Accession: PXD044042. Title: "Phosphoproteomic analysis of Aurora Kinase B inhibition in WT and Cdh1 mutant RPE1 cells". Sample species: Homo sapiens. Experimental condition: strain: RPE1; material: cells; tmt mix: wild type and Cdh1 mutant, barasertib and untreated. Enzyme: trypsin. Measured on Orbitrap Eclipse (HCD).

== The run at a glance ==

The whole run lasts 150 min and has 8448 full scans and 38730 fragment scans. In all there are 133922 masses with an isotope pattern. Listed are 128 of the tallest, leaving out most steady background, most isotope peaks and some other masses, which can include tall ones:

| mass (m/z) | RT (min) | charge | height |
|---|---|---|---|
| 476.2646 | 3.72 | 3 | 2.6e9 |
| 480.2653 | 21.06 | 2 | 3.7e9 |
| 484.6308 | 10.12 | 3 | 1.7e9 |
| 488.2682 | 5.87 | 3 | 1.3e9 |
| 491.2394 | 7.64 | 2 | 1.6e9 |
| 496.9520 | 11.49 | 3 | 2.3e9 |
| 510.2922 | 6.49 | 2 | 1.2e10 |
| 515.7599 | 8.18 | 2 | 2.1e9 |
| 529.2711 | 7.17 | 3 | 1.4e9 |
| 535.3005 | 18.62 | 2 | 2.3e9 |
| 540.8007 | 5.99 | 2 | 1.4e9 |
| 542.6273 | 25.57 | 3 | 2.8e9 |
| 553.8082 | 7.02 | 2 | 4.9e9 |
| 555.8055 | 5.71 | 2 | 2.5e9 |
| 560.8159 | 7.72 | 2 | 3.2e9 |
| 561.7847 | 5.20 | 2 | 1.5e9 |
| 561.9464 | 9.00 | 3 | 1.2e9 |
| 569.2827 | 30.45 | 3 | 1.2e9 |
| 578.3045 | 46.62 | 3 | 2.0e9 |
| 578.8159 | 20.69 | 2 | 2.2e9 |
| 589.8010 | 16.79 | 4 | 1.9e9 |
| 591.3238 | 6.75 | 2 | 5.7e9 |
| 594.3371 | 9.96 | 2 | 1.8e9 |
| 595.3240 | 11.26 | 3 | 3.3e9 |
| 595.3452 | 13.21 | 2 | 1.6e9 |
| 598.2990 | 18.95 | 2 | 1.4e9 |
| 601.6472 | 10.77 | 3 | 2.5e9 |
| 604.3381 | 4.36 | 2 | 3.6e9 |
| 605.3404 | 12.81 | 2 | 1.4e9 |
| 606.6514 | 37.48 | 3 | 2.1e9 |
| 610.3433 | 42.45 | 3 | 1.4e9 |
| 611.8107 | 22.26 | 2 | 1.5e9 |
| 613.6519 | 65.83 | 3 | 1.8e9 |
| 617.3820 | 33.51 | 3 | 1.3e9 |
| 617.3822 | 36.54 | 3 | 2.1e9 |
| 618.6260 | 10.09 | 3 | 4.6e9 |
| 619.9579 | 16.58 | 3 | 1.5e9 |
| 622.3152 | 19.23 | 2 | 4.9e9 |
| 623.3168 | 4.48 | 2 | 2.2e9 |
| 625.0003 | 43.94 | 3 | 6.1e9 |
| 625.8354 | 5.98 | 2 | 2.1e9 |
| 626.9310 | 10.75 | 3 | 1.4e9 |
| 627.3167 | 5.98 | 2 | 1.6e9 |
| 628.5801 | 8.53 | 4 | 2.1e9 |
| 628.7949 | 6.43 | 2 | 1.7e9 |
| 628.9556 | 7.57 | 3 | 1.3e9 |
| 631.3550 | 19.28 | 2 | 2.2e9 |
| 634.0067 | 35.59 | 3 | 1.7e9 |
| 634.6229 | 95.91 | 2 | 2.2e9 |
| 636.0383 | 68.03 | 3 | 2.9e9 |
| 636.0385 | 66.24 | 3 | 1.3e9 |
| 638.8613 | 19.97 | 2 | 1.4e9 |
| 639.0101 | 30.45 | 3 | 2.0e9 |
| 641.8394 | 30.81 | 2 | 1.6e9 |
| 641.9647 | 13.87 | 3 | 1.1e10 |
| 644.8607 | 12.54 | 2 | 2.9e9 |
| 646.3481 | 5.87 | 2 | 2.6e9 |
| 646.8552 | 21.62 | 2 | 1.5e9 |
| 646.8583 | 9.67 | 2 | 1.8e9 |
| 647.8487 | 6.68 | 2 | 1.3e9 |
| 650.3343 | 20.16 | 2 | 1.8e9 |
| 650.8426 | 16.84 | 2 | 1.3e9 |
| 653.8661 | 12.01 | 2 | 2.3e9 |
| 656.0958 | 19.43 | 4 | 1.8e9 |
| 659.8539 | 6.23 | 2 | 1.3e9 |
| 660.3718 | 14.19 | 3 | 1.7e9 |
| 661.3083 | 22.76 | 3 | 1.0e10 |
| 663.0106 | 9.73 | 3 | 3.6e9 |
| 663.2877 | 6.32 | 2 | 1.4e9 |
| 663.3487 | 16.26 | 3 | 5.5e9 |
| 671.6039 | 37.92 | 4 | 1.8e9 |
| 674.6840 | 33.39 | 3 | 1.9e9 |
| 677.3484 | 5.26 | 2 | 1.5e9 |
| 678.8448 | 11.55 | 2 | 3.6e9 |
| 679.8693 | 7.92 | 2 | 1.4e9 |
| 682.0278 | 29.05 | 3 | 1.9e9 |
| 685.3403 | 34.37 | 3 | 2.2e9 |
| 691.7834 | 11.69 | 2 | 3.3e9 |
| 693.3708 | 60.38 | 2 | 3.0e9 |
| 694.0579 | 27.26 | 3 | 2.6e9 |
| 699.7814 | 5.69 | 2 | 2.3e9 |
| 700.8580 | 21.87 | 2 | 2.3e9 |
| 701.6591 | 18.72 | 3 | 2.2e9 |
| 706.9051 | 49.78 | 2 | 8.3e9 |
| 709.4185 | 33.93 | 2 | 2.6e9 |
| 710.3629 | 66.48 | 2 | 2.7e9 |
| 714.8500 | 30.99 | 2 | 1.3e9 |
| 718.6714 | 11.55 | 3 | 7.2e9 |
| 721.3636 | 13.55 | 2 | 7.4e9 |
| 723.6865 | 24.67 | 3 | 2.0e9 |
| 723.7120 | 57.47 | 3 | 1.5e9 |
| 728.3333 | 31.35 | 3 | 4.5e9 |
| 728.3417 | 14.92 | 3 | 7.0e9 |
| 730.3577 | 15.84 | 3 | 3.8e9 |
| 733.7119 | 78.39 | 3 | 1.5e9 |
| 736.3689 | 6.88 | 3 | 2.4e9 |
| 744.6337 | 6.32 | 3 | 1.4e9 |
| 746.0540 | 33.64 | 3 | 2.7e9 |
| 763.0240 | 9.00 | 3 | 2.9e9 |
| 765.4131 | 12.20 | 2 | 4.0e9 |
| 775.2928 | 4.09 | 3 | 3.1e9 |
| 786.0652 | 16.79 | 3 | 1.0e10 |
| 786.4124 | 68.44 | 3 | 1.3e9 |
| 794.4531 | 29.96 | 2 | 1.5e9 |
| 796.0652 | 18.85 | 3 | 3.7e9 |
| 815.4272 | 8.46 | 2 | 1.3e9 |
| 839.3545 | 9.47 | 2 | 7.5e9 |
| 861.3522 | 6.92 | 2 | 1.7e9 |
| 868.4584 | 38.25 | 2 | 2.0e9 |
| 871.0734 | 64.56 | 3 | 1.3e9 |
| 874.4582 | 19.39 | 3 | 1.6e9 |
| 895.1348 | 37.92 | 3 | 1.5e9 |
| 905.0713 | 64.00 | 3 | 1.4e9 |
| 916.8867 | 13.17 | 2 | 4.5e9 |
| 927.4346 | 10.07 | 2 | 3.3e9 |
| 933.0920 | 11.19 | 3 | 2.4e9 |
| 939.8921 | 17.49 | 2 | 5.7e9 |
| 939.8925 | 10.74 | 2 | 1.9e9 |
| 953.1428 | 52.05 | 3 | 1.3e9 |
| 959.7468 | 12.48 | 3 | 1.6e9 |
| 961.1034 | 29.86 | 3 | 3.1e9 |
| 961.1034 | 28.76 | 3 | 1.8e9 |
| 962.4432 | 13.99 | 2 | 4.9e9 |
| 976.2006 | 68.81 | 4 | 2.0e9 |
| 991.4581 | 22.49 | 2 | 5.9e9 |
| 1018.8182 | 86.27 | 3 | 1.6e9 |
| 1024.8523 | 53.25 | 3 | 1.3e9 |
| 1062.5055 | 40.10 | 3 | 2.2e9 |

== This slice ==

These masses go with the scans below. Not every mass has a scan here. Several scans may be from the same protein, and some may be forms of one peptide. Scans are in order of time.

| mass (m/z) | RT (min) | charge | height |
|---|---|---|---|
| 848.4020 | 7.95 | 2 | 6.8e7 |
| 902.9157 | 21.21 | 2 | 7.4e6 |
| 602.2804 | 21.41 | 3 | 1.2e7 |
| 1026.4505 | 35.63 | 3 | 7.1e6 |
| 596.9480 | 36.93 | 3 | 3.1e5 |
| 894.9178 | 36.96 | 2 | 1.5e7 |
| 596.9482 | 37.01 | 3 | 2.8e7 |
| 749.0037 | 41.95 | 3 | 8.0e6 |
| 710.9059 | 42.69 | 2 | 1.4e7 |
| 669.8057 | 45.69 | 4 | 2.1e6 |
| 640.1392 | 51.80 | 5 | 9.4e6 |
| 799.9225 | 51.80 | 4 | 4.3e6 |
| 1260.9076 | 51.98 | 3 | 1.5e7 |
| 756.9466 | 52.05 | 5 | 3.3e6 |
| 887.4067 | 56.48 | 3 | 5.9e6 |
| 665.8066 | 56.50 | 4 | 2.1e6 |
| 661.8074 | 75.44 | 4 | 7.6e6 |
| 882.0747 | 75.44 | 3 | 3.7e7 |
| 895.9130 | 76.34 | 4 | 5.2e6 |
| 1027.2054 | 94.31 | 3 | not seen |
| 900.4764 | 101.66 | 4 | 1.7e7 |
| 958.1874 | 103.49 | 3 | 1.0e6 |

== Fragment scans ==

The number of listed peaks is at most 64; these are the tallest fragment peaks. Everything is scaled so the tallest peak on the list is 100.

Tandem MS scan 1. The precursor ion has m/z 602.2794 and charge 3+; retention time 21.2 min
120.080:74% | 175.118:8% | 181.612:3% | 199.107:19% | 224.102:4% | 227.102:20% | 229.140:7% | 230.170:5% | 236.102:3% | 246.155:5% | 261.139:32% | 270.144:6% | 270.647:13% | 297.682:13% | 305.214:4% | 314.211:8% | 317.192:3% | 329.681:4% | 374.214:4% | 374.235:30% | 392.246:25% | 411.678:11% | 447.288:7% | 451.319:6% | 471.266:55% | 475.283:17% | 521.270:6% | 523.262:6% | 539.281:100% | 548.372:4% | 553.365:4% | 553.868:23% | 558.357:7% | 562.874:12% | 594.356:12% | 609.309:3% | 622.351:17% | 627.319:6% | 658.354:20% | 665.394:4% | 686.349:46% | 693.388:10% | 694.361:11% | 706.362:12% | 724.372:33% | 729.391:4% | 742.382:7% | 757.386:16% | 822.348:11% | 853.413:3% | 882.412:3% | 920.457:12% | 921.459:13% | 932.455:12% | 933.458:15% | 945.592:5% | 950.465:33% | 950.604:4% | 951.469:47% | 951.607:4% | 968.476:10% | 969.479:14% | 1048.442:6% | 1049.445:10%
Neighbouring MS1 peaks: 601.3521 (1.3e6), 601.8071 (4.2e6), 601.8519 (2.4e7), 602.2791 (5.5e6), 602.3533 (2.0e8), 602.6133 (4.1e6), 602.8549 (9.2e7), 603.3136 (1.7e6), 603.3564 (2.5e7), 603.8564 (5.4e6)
Assignment: [TMTpro]-SM[Oxidation]FAPEPSS[Phospho]PGAAR
Assignment confidence: high, 95%
Other contenders: [TMTpro]-SM[Oxidation]FAPEPS[Phospho]SPGAAR, very low, 5%
Localization is not certain.
Ions assigned for the leading candidate:
- immonium F, 120.080
- y1, 175.118
- int. PE-CO, 199.107
- int. PE, 227.102
- y2, 246.155
- y6-H3PO4++, 270.647
- intact tag, 305.214
- y3, 317.192
- y4, 374.214
- b1, 392.246
- y8++, 411.678
- y5, 471.266
- b2-CH4SO, 475.283
- b2-H2O, 521.270
- b2, 539.281
- b3-CH4SO, 622.351
- y7-H3PO4, 627.319
- a3, 658.354
- b3, 686.349
- b4-CH4SO, 693.388
- y8-H3PO4, 724.372
- a4, 729.391
- b4, 757.386
- y8, 822.348
- y9-H3PO4, 853.413
- y10-H3PO4, 950.465
- y10, 1048.442

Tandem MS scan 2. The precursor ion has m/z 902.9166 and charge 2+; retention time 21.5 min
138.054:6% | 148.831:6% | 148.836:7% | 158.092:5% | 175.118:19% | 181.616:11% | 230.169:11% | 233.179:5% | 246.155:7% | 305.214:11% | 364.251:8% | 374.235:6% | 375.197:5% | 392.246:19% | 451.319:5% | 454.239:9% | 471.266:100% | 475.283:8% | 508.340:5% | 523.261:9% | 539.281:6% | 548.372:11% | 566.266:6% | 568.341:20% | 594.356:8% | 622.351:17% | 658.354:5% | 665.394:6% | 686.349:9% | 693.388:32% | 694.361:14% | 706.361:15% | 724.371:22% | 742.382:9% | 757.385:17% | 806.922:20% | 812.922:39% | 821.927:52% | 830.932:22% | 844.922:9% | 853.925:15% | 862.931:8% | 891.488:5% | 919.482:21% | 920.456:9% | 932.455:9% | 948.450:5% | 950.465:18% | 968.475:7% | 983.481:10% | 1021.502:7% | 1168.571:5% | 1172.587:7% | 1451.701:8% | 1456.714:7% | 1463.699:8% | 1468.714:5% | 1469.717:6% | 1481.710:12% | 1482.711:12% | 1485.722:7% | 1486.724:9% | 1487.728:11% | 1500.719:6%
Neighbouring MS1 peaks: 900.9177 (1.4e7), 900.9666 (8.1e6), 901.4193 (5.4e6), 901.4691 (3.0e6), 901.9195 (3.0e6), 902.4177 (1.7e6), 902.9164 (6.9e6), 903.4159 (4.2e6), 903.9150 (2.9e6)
The same neutral mass as scan 1, at another charge and at about the same time. The peaks in common include scan 1's b1, b2, b3, b4, y1, y2 and y5.
Assignment: [TMTpro]-SM[Oxidation]FAPEPSS[Phospho]PGAAR
Assignment confidence: high, 90%
Other contenders: [TMTpro]-SM[Oxidation]FAPEPS[Phospho]SPGAAR, very low, 10%
Localization is not certain.
Ions assigned for the leading candidate:
- y1-NH3, 158.092
- y1, 175.118
- y2, 246.155
- intact tag, 305.214
- a1, 364.251
- b1, 392.246
- y5-NH3, 454.239
- y5, 471.266
- b2-CH4SO, 475.283
- b2, 539.281
- b3-CH4SO, 622.351
- a3, 658.354
- b3, 686.349
- b4-CH4SO, 693.388
- y8-H3PO4, 724.371
- b4, 757.385
- parent-H3PO4++, 853.925
- b6-CH4SO, 919.482
- y10-H3PO4, 950.465
- b6, 983.481
- y11-H3PO4, 1021.502
- y12-H3PO4, 1168.571

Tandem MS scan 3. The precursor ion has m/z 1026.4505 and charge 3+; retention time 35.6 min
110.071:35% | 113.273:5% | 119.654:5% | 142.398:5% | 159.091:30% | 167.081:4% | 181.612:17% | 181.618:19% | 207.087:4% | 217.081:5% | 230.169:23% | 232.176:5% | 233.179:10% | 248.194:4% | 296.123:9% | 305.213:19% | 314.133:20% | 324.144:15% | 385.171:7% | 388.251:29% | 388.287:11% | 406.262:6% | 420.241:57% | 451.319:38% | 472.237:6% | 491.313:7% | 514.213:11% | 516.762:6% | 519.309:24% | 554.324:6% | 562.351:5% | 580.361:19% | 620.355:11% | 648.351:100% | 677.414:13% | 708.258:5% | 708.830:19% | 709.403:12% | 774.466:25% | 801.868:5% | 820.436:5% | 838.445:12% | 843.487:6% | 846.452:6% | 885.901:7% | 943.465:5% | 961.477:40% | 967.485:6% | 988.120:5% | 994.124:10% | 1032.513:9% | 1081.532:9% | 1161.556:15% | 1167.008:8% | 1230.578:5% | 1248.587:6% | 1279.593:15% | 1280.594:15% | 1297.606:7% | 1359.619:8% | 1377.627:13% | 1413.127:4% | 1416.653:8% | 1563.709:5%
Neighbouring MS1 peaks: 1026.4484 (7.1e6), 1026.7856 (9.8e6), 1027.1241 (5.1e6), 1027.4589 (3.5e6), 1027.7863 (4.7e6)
Assignment: [TMTpro]-DVEPTDAESEWHS[Phospho]ENEEEEK[TMTpro]
Assignment confidence: very high, 99%
Ions assigned:
- immonium H, 110.071
- immonium W, 159.091
- int. TD, 217.081
- int. PTD-H2O, 296.123
- intact tag, 305.213
- int. PTD, 314.133
- int. WH, 324.144
- int. PTDA, 385.171
- b1, 420.241
- y1, 451.319
- a2, 491.313
- int. PTDAE, 514.213
- b2, 519.309
- y2-H2O, 562.351
- y2, 580.361
- a3, 620.355
- b3, 648.351
- y9-H3PO4++, 708.830
- y3, 709.403
- y10-H3PO4++, 801.868
- y4-H2O, 820.436
- y4, 838.445
- b5, 846.452
- b6-H2O, 943.465
- b6, 961.477
- y5, 967.485
- b7, 1032.513
- y6, 1081.532
- b8, 1161.556
- b9-H2O, 1230.578
- b9, 1248.587
- y8-H3PO4, 1279.593
- y8-H3PO4 iso1, 1280.594
- b10-H2O, 1359.619
- b10, 1377.627
- y9-H3PO4, 1416.653
- b11, 1563.709

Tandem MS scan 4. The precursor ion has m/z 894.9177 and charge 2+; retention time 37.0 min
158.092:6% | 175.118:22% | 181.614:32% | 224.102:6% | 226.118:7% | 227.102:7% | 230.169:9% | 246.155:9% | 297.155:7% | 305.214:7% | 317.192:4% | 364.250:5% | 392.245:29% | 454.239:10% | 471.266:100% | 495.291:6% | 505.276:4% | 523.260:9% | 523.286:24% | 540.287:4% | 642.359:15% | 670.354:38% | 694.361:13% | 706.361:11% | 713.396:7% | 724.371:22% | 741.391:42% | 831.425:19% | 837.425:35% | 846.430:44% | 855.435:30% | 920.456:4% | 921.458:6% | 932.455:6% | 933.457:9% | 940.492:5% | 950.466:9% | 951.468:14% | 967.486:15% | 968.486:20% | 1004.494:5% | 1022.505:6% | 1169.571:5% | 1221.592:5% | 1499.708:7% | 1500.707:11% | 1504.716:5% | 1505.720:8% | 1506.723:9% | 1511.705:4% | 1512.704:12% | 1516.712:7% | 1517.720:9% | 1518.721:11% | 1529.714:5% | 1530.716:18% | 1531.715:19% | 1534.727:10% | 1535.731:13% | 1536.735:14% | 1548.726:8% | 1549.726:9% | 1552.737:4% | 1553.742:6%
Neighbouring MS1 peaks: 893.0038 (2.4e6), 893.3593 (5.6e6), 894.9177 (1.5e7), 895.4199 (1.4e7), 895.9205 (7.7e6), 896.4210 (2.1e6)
Compared with scan 1, the neutral mass is about 16.00 Da lighter. Shared peaks include scan 1's b1, y1, y2, y3 and y5. Shifted by that mass: that scan's b2 to 523.286, b3 to 670.354, b4 to 741.391.
Assignment: [TMTpro]-SMFAPEPSS[Phospho]PGAAR
Assignment confidence: high, 95%
Ions assigned:
- y1-NH3, 158.092
- y1, 175.118
- int. PGA, 226.118
- int. PE, 227.102
- y2, 246.155
- int. PGAA, 297.155
- intact tag, 305.214
- y3, 317.192
- a1, 364.250
- b1, 392.245
- y5-NH3, 454.239
- y5, 471.266
- a2, 495.291
- b2-H2O, 505.276
- b2, 523.286
- y6-H3PO4, 540.287
- a3, 642.359
- b3, 670.354
- a4, 713.396
- y8-H3PO4, 724.371
- b4, 741.391
- y10-H3PO4, 950.466
- b6, 967.486

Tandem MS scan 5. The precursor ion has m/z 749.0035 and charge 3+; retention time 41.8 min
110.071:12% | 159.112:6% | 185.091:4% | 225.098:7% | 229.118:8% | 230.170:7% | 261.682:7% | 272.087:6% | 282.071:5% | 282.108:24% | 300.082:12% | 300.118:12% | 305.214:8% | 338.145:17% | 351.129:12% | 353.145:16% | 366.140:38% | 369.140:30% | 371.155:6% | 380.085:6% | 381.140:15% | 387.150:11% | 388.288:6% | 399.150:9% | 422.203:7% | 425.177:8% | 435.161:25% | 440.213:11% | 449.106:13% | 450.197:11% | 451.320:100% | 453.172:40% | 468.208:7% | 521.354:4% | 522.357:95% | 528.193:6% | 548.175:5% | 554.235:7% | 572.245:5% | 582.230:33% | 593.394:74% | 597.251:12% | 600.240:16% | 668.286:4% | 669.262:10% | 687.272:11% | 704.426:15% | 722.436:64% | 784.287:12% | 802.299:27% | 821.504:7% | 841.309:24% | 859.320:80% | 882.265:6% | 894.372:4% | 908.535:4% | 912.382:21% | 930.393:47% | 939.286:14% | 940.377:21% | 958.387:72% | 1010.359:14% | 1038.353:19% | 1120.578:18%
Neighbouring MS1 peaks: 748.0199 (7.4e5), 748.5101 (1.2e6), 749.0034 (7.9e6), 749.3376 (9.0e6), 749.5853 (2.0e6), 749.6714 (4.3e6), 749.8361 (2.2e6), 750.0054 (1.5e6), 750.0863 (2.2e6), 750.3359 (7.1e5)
Assignment: [Acetyl]-ADHSFSDGVPS[Phospho]DSVEAAK[TMTpro]
Assignment confidence: high, 90%
Other contenders: [Acetyl]-ADHSFSDGVPSDS[Phospho]VEAAK[TMTpro], very low, 5%
Localization is not certain.
Ions assigned for the leading candidate:
- immonium H, 110.071
- int. HS, 225.098
- int. VE, 229.118
- y2++, 261.682
- intact tag, 305.214
- a3, 338.145
- b3, 366.140
- int. PS[Phospho]D, 380.085
- a4, 425.177
- b4-H2O, 435.161
- y1, 451.320
- b4, 453.172
- y2, 522.357
- a5, 572.245
- b5-H2O, 582.230
- y3, 593.394
- b5, 600.240
- b6-H2O, 669.262
- b6, 687.272
- y4-H2O, 704.426
- y4, 722.436
- b7-H2O, 784.287
- b7, 802.299
- y5, 821.504
- b8-H2O, 841.309
- b8, 859.320
- y6, 908.535
- a9, 930.393
- b9-H2O, 940.377
- b9, 958.387

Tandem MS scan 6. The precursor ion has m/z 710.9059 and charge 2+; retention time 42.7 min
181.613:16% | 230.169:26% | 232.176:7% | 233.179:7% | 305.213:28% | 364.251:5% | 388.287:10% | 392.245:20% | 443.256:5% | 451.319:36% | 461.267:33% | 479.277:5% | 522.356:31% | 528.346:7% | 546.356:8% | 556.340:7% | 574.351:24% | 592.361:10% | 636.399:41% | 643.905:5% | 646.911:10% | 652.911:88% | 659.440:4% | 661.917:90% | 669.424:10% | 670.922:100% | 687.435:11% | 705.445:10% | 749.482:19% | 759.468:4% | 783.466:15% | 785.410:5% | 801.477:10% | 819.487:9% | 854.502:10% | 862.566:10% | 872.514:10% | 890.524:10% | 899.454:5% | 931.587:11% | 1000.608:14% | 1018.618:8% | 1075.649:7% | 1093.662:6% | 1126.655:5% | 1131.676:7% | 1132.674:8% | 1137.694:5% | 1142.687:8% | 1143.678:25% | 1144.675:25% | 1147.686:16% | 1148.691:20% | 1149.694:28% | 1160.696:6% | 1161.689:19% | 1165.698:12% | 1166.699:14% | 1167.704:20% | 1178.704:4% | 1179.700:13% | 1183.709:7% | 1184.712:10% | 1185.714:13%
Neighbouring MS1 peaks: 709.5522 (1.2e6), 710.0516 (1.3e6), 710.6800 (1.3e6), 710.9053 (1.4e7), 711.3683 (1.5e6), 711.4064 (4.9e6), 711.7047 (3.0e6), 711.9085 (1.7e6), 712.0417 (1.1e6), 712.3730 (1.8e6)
Assignment: [TMTpro]-SS[Phospho]LLNAK[TMTpro]
Assignment confidence: low, 55%
Other contenders: [TMTpro]-SS[Phospho]ILNAK[TMTpro], low, 40%
The sequence fits with Ile and with Leu.
Ions assigned for the leading candidate:
- intact tag, 305.213
- a1, 364.251
- b1, 392.245
- y1, 451.319
- b2-H3PO4, 461.267
- y2, 522.356
- b3-H3PO4, 574.351
- y3, 636.399
- parent-H3PO4++, 661.917
- b4-H3PO4, 687.435
- y4, 749.482
- b4, 785.410
- b5-H3PO4, 801.477
- y5, 862.566
- b6-H3PO4, 872.514
- b5, 899.454
- y6-H3PO4, 931.587

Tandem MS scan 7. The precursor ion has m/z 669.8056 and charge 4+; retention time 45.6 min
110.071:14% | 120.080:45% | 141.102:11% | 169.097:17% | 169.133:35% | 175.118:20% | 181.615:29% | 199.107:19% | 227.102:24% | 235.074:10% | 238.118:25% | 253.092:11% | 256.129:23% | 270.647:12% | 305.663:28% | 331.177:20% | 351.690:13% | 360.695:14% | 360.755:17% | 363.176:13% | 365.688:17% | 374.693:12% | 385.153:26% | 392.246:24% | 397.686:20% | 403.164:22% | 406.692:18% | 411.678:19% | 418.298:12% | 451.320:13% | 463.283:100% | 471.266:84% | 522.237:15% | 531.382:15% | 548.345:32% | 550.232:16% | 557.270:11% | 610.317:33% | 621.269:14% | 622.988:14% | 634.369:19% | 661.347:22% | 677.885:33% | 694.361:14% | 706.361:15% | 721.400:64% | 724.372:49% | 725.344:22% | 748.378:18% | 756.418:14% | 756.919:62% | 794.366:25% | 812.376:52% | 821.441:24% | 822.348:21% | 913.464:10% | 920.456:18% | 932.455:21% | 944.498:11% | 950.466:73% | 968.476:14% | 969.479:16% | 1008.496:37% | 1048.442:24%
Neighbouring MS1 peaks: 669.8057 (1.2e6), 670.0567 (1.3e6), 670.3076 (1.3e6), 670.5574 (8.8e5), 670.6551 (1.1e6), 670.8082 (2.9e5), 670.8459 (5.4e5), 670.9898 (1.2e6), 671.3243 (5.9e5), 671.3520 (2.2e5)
Compared with scan 2, the neutral mass is about 871.37 Da heavier. Shared peaks include that scan's b1, y1 and y5.
Assignment: [TMTpro]-SAM[Oxidation]DSPVPASM[Oxidation]FAPEPSS[Phospho]PGAAR
Assignment confidence: high, 95%
Ions assigned:
- immonium F, 120.080
- int. PA-CO, 141.102
- int. PA, 169.097
- y1, 175.118
- int. PE-CO, 199.107
- int. PE, 227.102
- int. SM[Oxidation], 235.074
- int. PAS-H2O, 238.118
- int. PAS, 256.129
- y6-H3PO4++, 270.647
- b1, 392.246
- y8-NH3++, 403.164
- y8++, 411.678
- b2, 463.283
- y5, 471.266
- int. PASM[Oxidation]F, 550.232
- b3, 610.317
- int. PASM[Oxidation]FA, 621.269
- b4-CH4SO, 661.347
- y8-H3PO4, 724.372
- b4, 725.344
- b5-CH4SO, 748.378
- b5-H2O, 794.366
- b5, 812.376
- y8, 822.348
- b7-CH4SO, 944.498
- y10-H3PO4, 950.466
- b7, 1008.496
- y10, 1048.442

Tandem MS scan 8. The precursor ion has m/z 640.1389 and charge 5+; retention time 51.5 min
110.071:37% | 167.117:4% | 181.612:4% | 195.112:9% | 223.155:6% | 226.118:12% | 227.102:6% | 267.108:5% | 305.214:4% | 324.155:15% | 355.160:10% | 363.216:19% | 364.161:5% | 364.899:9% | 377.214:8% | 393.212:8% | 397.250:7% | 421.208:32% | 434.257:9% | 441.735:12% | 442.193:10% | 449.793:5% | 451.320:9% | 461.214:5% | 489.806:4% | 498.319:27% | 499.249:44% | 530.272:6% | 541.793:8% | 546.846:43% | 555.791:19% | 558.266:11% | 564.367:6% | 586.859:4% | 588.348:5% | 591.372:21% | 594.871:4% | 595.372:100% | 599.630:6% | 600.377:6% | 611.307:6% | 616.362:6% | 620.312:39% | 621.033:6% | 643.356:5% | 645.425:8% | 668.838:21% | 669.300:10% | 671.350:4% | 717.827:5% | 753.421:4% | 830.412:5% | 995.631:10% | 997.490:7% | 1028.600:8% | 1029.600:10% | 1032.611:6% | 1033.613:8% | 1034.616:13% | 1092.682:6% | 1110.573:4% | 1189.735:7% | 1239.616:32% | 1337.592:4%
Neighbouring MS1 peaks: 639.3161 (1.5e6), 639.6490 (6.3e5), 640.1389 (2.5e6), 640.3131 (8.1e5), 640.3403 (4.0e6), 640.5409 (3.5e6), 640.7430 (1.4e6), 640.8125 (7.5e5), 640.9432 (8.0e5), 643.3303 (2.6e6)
Assignment: [TMTpro]-ELS[Phospho]HEDLEPPPEHIPPPPRPPK[TMTpro]
Assignment confidence: very high, 99%
Ions assigned:
- immonium H, 110.071
- int. PP-CO, 167.117
- int. PP, 195.112
- int. EP, 227.102
- int. HE, 267.108
- intact tag, 305.214
- int. EPP, 324.155
- int. PEH, 364.161
- y7+++, 364.899
- b4-H3PO4++, 377.214
- y8+++, 397.250
- int. EPPP, 421.208
- b1, 434.257
- b5-H3PO4++, 441.735
- y5++, 449.793
- y1, 451.320
- int. PPEH, 461.214
- y6-NH3++, 489.806
- y6++, 498.319
- b6-H3PO4++, 499.249
- y7++, 546.846
- b7-H3PO4++, 555.791
- int. PPPEH, 558.266
- y8-NH3++, 586.859
- y13+++, 588.348
- y8++, 595.372
- b3-H3PO4, 616.362
- b8-H3PO4++, 620.312
- y3, 645.425
- b9-H3PO4++, 668.838
- b8++, 669.300
- int. PPPEHI, 671.350
- b9++, 717.827
- b4-H3PO4, 753.421
- b12-H3PO4++, 830.412
- y6, 995.631
- b6-H3PO4, 997.490
- y7, 1092.682
- b7-H3PO4, 1110.573
- y8, 1189.735
- b8-H3PO4, 1239.616
- b8, 1337.592

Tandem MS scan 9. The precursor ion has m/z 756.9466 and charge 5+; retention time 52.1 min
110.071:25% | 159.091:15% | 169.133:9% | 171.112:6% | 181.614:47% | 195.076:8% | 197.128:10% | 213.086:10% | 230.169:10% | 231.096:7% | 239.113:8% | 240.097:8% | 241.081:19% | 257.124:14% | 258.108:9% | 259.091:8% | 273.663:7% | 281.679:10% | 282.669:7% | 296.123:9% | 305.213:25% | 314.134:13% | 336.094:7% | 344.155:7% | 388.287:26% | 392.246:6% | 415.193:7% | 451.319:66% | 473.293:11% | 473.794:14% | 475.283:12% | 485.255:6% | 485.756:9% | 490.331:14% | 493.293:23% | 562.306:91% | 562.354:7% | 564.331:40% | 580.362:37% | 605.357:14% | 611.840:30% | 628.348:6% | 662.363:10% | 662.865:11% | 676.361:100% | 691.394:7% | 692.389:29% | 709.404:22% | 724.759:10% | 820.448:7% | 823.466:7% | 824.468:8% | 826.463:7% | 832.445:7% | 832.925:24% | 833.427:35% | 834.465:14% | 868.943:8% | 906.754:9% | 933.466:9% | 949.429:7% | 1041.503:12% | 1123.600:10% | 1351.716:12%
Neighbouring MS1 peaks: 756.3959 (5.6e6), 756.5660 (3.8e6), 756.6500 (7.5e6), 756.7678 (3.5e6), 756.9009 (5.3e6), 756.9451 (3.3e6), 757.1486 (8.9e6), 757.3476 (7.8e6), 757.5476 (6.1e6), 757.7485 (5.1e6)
Against scan 3, the neutral mass is about 703.37 Da heavier. Shared peaks include that scan's y1, y2 and y3. Shifted by that mass: scan 3's b1 to 1123.600 (b7 here), b3 to 1351.716 (b9 here).
Assignment: [TMTpro]-REFITGDVEPTDAESEWHS[Phospho]ENEEEEK[TMTpro]
Assignment confidence: low, 60%
Other contenders: [TMTpro]-REFITGDVEPTDAES[Phospho]EWHSENEEEEK[TMTpro], very low, 25%
Localization is not certain.
Ions assigned for the leading candidate:
- immonium H, 110.071
- immonium W, 159.091
- int. EE-CO, 231.096
- int. EE-H2O, 241.081
- int. EE, 259.091
- y2-H2O++, 281.679
- int. PTD-H2O, 296.123
- intact tag, 305.213
- int. PTD, 314.134
- y1, 451.319
- b7++, 562.306
- y2-H2O, 562.354
- y2, 580.362
- b8++, 611.840
- b9++, 676.361
- y3-H2O, 691.394
- y3, 709.404
- b12++, 832.925
- b12++ iso1, 833.427
- b7, 1123.600
- b9, 1351.716

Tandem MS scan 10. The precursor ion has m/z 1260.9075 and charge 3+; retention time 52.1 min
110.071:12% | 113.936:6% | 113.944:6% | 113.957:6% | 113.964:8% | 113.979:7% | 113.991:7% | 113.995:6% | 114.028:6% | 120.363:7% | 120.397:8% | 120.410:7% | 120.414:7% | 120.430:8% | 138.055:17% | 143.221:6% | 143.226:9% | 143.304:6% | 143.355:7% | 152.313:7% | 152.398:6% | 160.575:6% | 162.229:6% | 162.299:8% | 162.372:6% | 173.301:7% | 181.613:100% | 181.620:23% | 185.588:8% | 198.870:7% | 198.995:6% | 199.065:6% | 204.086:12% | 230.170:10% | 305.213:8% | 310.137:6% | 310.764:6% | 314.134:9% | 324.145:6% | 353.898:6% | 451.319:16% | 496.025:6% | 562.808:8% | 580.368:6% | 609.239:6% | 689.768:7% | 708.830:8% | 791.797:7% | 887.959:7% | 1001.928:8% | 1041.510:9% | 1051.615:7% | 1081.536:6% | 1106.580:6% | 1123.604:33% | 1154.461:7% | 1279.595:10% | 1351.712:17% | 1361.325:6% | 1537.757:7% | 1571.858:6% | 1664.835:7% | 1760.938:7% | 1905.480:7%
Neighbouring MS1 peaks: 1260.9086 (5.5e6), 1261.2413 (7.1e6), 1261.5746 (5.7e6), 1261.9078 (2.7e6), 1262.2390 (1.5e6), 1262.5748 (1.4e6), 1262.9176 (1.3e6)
Against scan 3, this peptide measures about 703.37 Da heavier. The peaks in common include scan 3's y1, y2 and y6. Moved by the same mass: that scan's b1 to 1123.604 (b7 here), b3 to 1351.712 (b9 here), b6 to 1664.835 (b12 here).
Assignment: [TMTpro]-REFITGDVEPTDAESEWHS[Phospho]ENEEEEK[TMTpro]
Assignment confidence: high, 90%
Ions assigned:
- immonium H, 110.071
- intact tag, 305.213
- y1, 451.319
- y2, 580.368
- y9-H3PO4++, 708.830
- y6, 1081.536
- b7-NH3, 1106.580
- b7, 1123.604
- y8-H3PO4, 1279.595
- b9, 1351.712
- b12, 1664.835

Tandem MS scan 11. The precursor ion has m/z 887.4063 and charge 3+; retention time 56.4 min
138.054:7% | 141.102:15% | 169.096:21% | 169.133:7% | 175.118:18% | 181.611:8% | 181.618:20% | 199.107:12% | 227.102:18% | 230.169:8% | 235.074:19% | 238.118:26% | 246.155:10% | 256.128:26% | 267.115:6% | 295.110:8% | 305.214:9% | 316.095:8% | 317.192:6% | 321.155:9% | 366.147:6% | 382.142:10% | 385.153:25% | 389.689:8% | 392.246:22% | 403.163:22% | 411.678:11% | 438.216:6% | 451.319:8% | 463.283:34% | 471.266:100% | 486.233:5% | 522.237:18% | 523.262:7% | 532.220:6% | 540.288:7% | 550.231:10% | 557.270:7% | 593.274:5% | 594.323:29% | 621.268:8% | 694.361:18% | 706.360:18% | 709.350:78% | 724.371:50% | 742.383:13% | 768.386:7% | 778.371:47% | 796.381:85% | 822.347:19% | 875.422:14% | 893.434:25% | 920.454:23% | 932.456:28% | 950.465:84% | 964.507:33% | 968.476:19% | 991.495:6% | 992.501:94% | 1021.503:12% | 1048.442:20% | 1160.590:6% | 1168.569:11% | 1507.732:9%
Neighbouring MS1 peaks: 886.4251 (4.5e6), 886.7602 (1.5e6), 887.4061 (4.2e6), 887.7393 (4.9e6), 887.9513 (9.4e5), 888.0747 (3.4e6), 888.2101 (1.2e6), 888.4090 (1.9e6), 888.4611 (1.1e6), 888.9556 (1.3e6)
Relative to scan 7, this peptide measures about 16.00 Da lighter. Recurring here: that scan's b1, b2, y1, y5, y8, y8++ and y10. Moved by the same mass: that scan's b3 to 594.323, b4 to 709.350, b5 to 796.381, b7 to 992.501.
Assignment: [TMTpro]-SAMDSPVPASM[Oxidation]FAPEPSS[Phospho]PGAAR
Assignment confidence: very high, 98%
Ions assigned:
- int. PA-CO, 141.102
- int. PA, 169.096
- y1, 175.118
- int. PE-CO, 199.107
- int. PE, 227.102
- int. SM[Oxidation], 235.074
- int. PAS-H2O, 238.118
- y2, 246.155
- int. PAS, 256.128
- int. M[Oxidation]F-CO, 267.115
- int. M[Oxidation]F, 295.110
- intact tag, 305.214
- y3, 317.192
- int. M[Oxidation]FA, 366.147
- int. SM[Oxidation]F, 382.142
- b1, 392.246
- y8-NH3++, 403.163
- y8++, 411.678
- b2, 463.283
- y5, 471.266
- y6-H3PO4, 540.288
- int. PASM[Oxidation]F, 550.231
- b3, 594.323
- int. PASM[Oxidation]FA, 621.268
- b4, 709.350
- y8-H3PO4, 724.371
- a5, 768.386
- b5-H2O, 778.371
- b5, 796.381
- y8, 822.347
- b6-H2O, 875.422
- b6, 893.434
- y10-H3PO4, 950.465
- a7, 964.507
- b7, 992.501
- y11-H3PO4, 1021.503
- y10, 1048.442
- b9, 1160.590
- y12-H3PO4, 1168.569

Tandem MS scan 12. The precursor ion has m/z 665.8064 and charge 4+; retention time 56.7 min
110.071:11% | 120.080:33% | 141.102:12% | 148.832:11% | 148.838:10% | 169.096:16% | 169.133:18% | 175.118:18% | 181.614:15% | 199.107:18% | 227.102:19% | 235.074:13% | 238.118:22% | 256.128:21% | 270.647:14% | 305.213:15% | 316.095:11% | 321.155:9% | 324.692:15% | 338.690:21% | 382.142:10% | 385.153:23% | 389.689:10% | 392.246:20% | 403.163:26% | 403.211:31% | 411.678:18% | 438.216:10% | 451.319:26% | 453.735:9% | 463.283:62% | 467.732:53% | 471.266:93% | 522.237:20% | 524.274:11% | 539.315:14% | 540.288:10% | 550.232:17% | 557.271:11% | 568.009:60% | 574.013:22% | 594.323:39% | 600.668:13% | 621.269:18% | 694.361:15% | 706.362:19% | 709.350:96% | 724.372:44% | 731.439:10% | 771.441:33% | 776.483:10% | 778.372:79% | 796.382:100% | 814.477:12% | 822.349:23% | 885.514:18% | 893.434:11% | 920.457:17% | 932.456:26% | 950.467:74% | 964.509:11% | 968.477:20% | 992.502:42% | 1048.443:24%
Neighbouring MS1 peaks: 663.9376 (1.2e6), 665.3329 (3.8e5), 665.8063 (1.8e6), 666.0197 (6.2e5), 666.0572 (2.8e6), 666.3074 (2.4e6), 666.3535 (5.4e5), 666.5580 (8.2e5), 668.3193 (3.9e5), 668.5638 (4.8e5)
Same neutral mass as scan 11, in a different charge state and at about the same time. The peaks in common include scan 11's b5, b6, b7, y1, y5, y8, y8++ and y10.
Assignment: [TMTpro]-SAMDSPVPASM[Oxidation]FAPEPSS[Phospho]PGAAR
Assignment confidence: very high, 99%
Ions assigned:
- immonium F, 120.080
- int. PA-CO, 141.102
- int. PA, 169.096
- y1, 175.118
- int. PE-CO, 199.107
- int. PE, 227.102
- int. SM[Oxidation], 235.074
- int. PAS-H2O, 238.118
- int. PAS, 256.128
- y6-H3PO4++, 270.647
- intact tag, 305.213
- int. SM[Oxidation]F, 382.142
- b1, 392.246
- y8-NH3++, 403.163
- y8++, 411.678
- b2, 463.283
- y5, 471.266
- y6-H3PO4, 540.288
- int. PASM[Oxidation]F, 550.232
- b3, 594.323
- int. PASM[Oxidation]FA, 621.269
- b4, 709.350
- y8-H3PO4, 724.372
- b5-H2O, 778.372
- b5, 796.382
- y8, 822.349
- b6, 893.434
- y10-H3PO4, 950.467
- a7, 964.509
- b7, 992.502
- y10, 1048.443

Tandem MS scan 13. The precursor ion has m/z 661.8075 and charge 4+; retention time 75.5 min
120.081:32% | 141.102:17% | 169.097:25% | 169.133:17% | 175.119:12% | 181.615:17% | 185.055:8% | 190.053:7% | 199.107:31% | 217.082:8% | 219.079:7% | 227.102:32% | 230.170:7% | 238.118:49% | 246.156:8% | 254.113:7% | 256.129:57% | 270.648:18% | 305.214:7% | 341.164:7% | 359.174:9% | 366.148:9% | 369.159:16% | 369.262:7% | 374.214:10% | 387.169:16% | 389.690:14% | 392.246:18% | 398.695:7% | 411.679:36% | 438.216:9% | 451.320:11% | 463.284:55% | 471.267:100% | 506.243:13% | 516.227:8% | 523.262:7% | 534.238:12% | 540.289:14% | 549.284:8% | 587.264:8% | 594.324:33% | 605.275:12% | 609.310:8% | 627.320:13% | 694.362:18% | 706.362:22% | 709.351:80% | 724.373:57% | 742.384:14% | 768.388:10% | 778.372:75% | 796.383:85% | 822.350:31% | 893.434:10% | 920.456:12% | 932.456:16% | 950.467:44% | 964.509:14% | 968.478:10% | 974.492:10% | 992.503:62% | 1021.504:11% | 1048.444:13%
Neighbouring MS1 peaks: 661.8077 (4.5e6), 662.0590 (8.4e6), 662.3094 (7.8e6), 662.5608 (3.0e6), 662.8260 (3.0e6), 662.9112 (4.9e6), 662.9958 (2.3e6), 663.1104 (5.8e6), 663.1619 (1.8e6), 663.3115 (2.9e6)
Compared with scan 12, the neutral mass is about 16.00 Da lighter. Recurring here: scan 12's b5, b6, b7, y1, y5, y8, y8++ and y10.
Assignment: [TMTpro]-SAMDSPVPASMFAPEPSS[Phospho]PGAAR
Assignment confidence: very high, 99%
Ions assigned:
- immonium F, 120.081
- int. PA-CO, 141.102
- int. PA, 169.097
- y1, 175.119
- int. PE-CO, 199.107
- int. SM, 219.079
- int. PE, 227.102
- int. PAS-H2O, 238.118
- y2, 246.156
- int. PAS, 256.129
- y6-H3PO4++, 270.648
- intact tag, 305.214
- int. SMF, 366.148
- y4, 374.214
- int. PASM, 387.169
- b1, 392.246
- y8++, 411.679
- b2, 463.284
- y5, 471.267
- int. PASMF, 534.238
- y6-H3PO4, 540.289
- b3, 594.324
- int. PASMFA, 605.275
- y7-H3PO4, 627.320
- b4, 709.351
- y8-H3PO4, 724.373
- a5, 768.388
- b5-H2O, 778.372
- b5, 796.383
- y8, 822.350
- b6, 893.434
- y10-H3PO4, 950.467
- a7, 964.509
- b7-H2O, 974.492
- b7, 992.503
- y11-H3PO4, 1021.504
- y10, 1048.444

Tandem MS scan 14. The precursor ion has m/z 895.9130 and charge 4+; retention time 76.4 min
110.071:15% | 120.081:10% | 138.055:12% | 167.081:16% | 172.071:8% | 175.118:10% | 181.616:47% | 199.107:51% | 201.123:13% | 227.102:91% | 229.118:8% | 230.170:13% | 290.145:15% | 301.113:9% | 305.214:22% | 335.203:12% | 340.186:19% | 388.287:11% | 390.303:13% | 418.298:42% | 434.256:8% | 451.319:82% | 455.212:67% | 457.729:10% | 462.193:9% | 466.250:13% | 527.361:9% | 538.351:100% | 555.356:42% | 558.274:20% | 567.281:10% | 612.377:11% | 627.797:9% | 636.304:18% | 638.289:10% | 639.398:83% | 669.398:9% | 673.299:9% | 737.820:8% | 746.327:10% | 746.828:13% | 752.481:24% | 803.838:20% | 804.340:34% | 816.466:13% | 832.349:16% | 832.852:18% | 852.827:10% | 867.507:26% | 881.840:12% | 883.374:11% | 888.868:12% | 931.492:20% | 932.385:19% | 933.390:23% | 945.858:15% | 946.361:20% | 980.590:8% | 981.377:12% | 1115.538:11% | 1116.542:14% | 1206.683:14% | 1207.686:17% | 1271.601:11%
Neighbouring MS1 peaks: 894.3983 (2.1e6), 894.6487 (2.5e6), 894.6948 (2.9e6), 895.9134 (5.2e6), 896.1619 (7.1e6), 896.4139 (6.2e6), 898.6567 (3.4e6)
Assignment: [TMTpro]-LHGGFDS[Phospho]DC[Carbamidomethyl]SEDGEALNGEPELDLTSK[TMTpro]
Assignment confidence: high, 95%
Other contenders: [TMTpro]-LHGGFDSDC[Carbamidomethyl]S[Phospho]EDGEALNGEPELDLTSK[TMTpro], very low, 5%
Localization is not certain.
Ions assigned for the leading candidate:
- immonium H, 110.071
- immonium F, 120.081
- int. NG, 172.071
- int. EP-CO, 199.107
- int. LD-CO, 201.123
- int. EP, 227.102
- int. LD, 229.118
- int. NGE, 301.113
- intact tag, 305.214
- b4++, 335.203
- int. PEL, 340.186
- a1, 390.303
- b1, 418.298
- y5++, 434.256
- y1, 451.319
- int. PELD, 455.212
- b6++, 466.250
- a2, 527.361
- y2, 538.351
- b2, 555.356
- b8-H3PO4++, 558.274
- b3, 612.377
- b9-H3PO4++, 638.289
- y3, 639.398
- b4, 669.398
- b11-H3PO4++, 746.327
- b11-H3PO4++ iso1, 746.828
- y4, 752.481
- b12-H3PO4++, 803.838
- b12-H3PO4++ iso1, 804.340
- b5, 816.466
- b13-H3PO4++, 832.349
- b13-H3PO4++ iso1, 832.852
- b12++, 852.827
- y5, 867.507
- b6, 931.492
- b15-H3PO4++, 932.385
- b14++, 945.858
- b14++ iso1, 946.361
- y6, 980.590
- b15++, 981.377
- b8-H3PO4, 1115.538
- b8-H3PO4 iso1, 1116.542
- y8, 1206.683
- y8 iso1, 1207.686

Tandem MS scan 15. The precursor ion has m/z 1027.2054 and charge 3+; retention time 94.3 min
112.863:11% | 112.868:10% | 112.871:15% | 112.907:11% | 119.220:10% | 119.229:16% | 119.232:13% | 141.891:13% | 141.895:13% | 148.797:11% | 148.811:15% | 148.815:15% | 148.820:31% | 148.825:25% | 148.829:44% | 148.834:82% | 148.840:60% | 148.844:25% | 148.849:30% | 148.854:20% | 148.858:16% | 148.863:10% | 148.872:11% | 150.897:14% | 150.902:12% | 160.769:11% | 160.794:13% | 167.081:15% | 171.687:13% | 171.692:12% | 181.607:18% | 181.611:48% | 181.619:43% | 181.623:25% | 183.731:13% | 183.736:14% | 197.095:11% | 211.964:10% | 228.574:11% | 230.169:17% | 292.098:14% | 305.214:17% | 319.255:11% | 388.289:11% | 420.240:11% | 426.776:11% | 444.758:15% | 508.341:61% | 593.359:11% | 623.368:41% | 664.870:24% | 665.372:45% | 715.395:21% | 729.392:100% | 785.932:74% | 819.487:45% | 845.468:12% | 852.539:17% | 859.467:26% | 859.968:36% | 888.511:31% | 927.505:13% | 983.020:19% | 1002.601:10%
Assignment: [TMTpro]-DK[TMTpro]PTYDEIFYTLS[Phospho]PVNGK[TMTpro]
Assignment confidence: moderate, 65%
Other contenders: [TMTpro]-DK[TMTpro]PTYDEIFY[Phospho]TLSPVNGK[TMTpro], very low, 20%; [TMTpro]-DK[TMTpro]PTYDEIFYT[Phospho]LSPVNGK[TMTpro], very low, 5%
Localization is not certain.
Ions assigned for the leading candidate:
- intact tag, 305.214
- b1, 420.240
- b2++, 426.776
- y2, 508.341
- b6++, 664.870
- b7++, 729.392
- b8++, 785.932
- b2, 852.539
- b9++, 859.467
- b9++ iso1, 859.968

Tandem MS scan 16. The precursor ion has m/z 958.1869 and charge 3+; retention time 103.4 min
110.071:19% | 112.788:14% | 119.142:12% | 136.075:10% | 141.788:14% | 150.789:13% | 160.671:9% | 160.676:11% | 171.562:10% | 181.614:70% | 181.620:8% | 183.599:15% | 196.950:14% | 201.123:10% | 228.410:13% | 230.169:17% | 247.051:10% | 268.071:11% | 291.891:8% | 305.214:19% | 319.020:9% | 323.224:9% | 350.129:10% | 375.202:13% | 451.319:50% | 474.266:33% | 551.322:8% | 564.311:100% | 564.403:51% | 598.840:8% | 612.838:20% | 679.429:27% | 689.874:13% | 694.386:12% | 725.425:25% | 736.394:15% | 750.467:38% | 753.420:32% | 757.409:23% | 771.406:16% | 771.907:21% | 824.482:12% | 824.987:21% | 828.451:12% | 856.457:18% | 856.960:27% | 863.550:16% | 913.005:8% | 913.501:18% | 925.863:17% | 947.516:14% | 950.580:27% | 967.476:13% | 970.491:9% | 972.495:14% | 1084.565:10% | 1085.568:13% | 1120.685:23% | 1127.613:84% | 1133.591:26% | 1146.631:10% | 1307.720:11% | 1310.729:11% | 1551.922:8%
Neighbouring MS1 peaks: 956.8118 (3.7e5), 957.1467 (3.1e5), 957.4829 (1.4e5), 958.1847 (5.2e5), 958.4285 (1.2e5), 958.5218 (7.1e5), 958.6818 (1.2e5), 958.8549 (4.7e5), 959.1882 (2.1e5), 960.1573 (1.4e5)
Assignment: [TMTpro]-YREPPPT[Phospho]PPGYLGISLADLK[TMTpro]
Assignment confidence: very high, 99%
Ions assigned:
- immonium Y, 136.075
- int. IS, 201.123
- intact tag, 305.214
- y1, 451.319
- b5++, 474.266
- b7-H3PO4++, 564.311
- y2, 564.403
- b8-H3PO4++, 612.838
- y3, 679.429
- b10-H3PO4++, 689.874
- a3, 725.425
- b3-NH3, 736.394
- y4, 750.467
- b3, 753.420
- b11-H3PO4++, 771.406
- b11-H3PO4++ iso1, 771.907
- y13++, 824.482
- y13++ iso1, 824.987
- b13-H3PO4++, 856.457
- b13-H3PO4++ iso1, 856.960
- y5, 863.550
- b14-H3PO4++, 913.005
- b5, 947.516
- y6, 950.580
- y8, 1120.685
- b7-H3PO4, 1127.613

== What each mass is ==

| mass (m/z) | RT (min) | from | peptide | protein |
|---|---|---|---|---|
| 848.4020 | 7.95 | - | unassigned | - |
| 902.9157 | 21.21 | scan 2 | [TMTpro]-SM[Oxidation]FAPEPSS[Phospho]PGAAR (site uncertain) | GTPBP1 |
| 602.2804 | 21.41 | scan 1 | [TMTpro]-SM[Oxidation]FAPEPSS[Phospho]PGAAR (site uncertain) | GTPBP1 |
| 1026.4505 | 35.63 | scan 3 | [TMTpro]-DVEPTDAESEWHS[Phospho]ENEEEEK[TMTpro] | NAP1L4 |
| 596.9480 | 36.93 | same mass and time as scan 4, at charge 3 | [TMTpro]-SMFAPEPSS[Phospho]PGAAR | GTPBP1 |
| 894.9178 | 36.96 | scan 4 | [TMTpro]-SMFAPEPSS[Phospho]PGAAR | GTPBP1 |
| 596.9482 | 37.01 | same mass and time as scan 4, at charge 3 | [TMTpro]-SMFAPEPSS[Phospho]PGAAR | GTPBP1 |
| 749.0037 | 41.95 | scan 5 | [Acetyl]-ADHSFSDGVPS[Phospho]DSVEAAK[TMTpro] (site uncertain) | NAP1L4 |
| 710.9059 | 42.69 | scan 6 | [TMTpro]-SS[Phospho]LLNAK[TMTpro] (I or L uncertain) | RAPGEF6 (or a close relative) |
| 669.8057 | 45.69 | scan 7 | [TMTpro]-SAM[Oxidation]DSPVPASM[Oxidation]FAPEPSS[Phospho]PGAAR | GTPBP1 |
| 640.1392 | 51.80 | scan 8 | [TMTpro]-ELS[Phospho]HEDLEPPPEHIPPPPRPPK[TMTpro] | PTPN1 |
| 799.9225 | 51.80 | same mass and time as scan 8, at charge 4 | [TMTpro]-ELS[Phospho]HEDLEPPPEHIPPPPRPPK[TMTpro] | PTPN1 |
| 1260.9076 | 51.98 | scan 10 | [TMTpro]-REFITGDVEPTDAESEWHS[Phospho]ENEEEEK[TMTpro] | NAP1L4 |
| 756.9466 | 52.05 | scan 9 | [TMTpro]-REFITGDVEPTDAESEWHS[Phospho]ENEEEEK[TMTpro] (site uncertain) | NAP1L4 |
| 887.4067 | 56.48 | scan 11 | [TMTpro]-SAMDSPVPASM[Oxidation]FAPEPSS[Phospho]PGAAR | GTPBP1 |
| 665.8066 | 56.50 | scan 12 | [TMTpro]-SAMDSPVPASM[Oxidation]FAPEPSS[Phospho]PGAAR | GTPBP1 |
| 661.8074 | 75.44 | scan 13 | [TMTpro]-SAMDSPVPASMFAPEPSS[Phospho]PGAAR | GTPBP1 |
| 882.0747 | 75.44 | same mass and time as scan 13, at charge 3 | [TMTpro]-SAMDSPVPASMFAPEPSS[Phospho]PGAAR | GTPBP1 |
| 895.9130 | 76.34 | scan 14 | [TMTpro]-LHGGFDS[Phospho]DC[Carbamidomethyl]SEDGEALNGEPELDLTSK[TMTpro] (site uncertain) | GTPBP1 |
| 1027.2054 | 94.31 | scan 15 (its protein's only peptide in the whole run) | [TMTpro]-DK[TMTpro]PTYDEIFYTLS[Phospho]PVNGK[TMTpro] (site uncertain) | EHD1 (rests on one peptide) |
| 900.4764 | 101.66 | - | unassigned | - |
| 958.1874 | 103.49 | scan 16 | [TMTpro]-YREPPPT[Phospho]PPGYLGISLADLK[TMTpro] | RAPGEF6 |

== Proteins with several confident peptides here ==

- Scans 1, 2, 4, 7, 11, 12, 13 and 14: 3 peptides of GTP-binding protein 1 (GTPBP1, O00178). These scans cover residues 8-30 and 38-64 of its 669 residues.
- Scans 3, 5, 9 and 10: 3 peptides of Nucleosome assembly protein 1-like 4 (NAP1L4, Q99733). These scans cover residues 2-19 and 107-132 of its 375 residues.
- Scans 6 and 16: 2 peptides of Rap guanine nucleotide exchange factor 6 (RAPGEF6, Q8TEU7). These scans cover residues 1093-1099 and 1501-1520 of its 1601 residues. 1 of the peptides could also come from a close relative.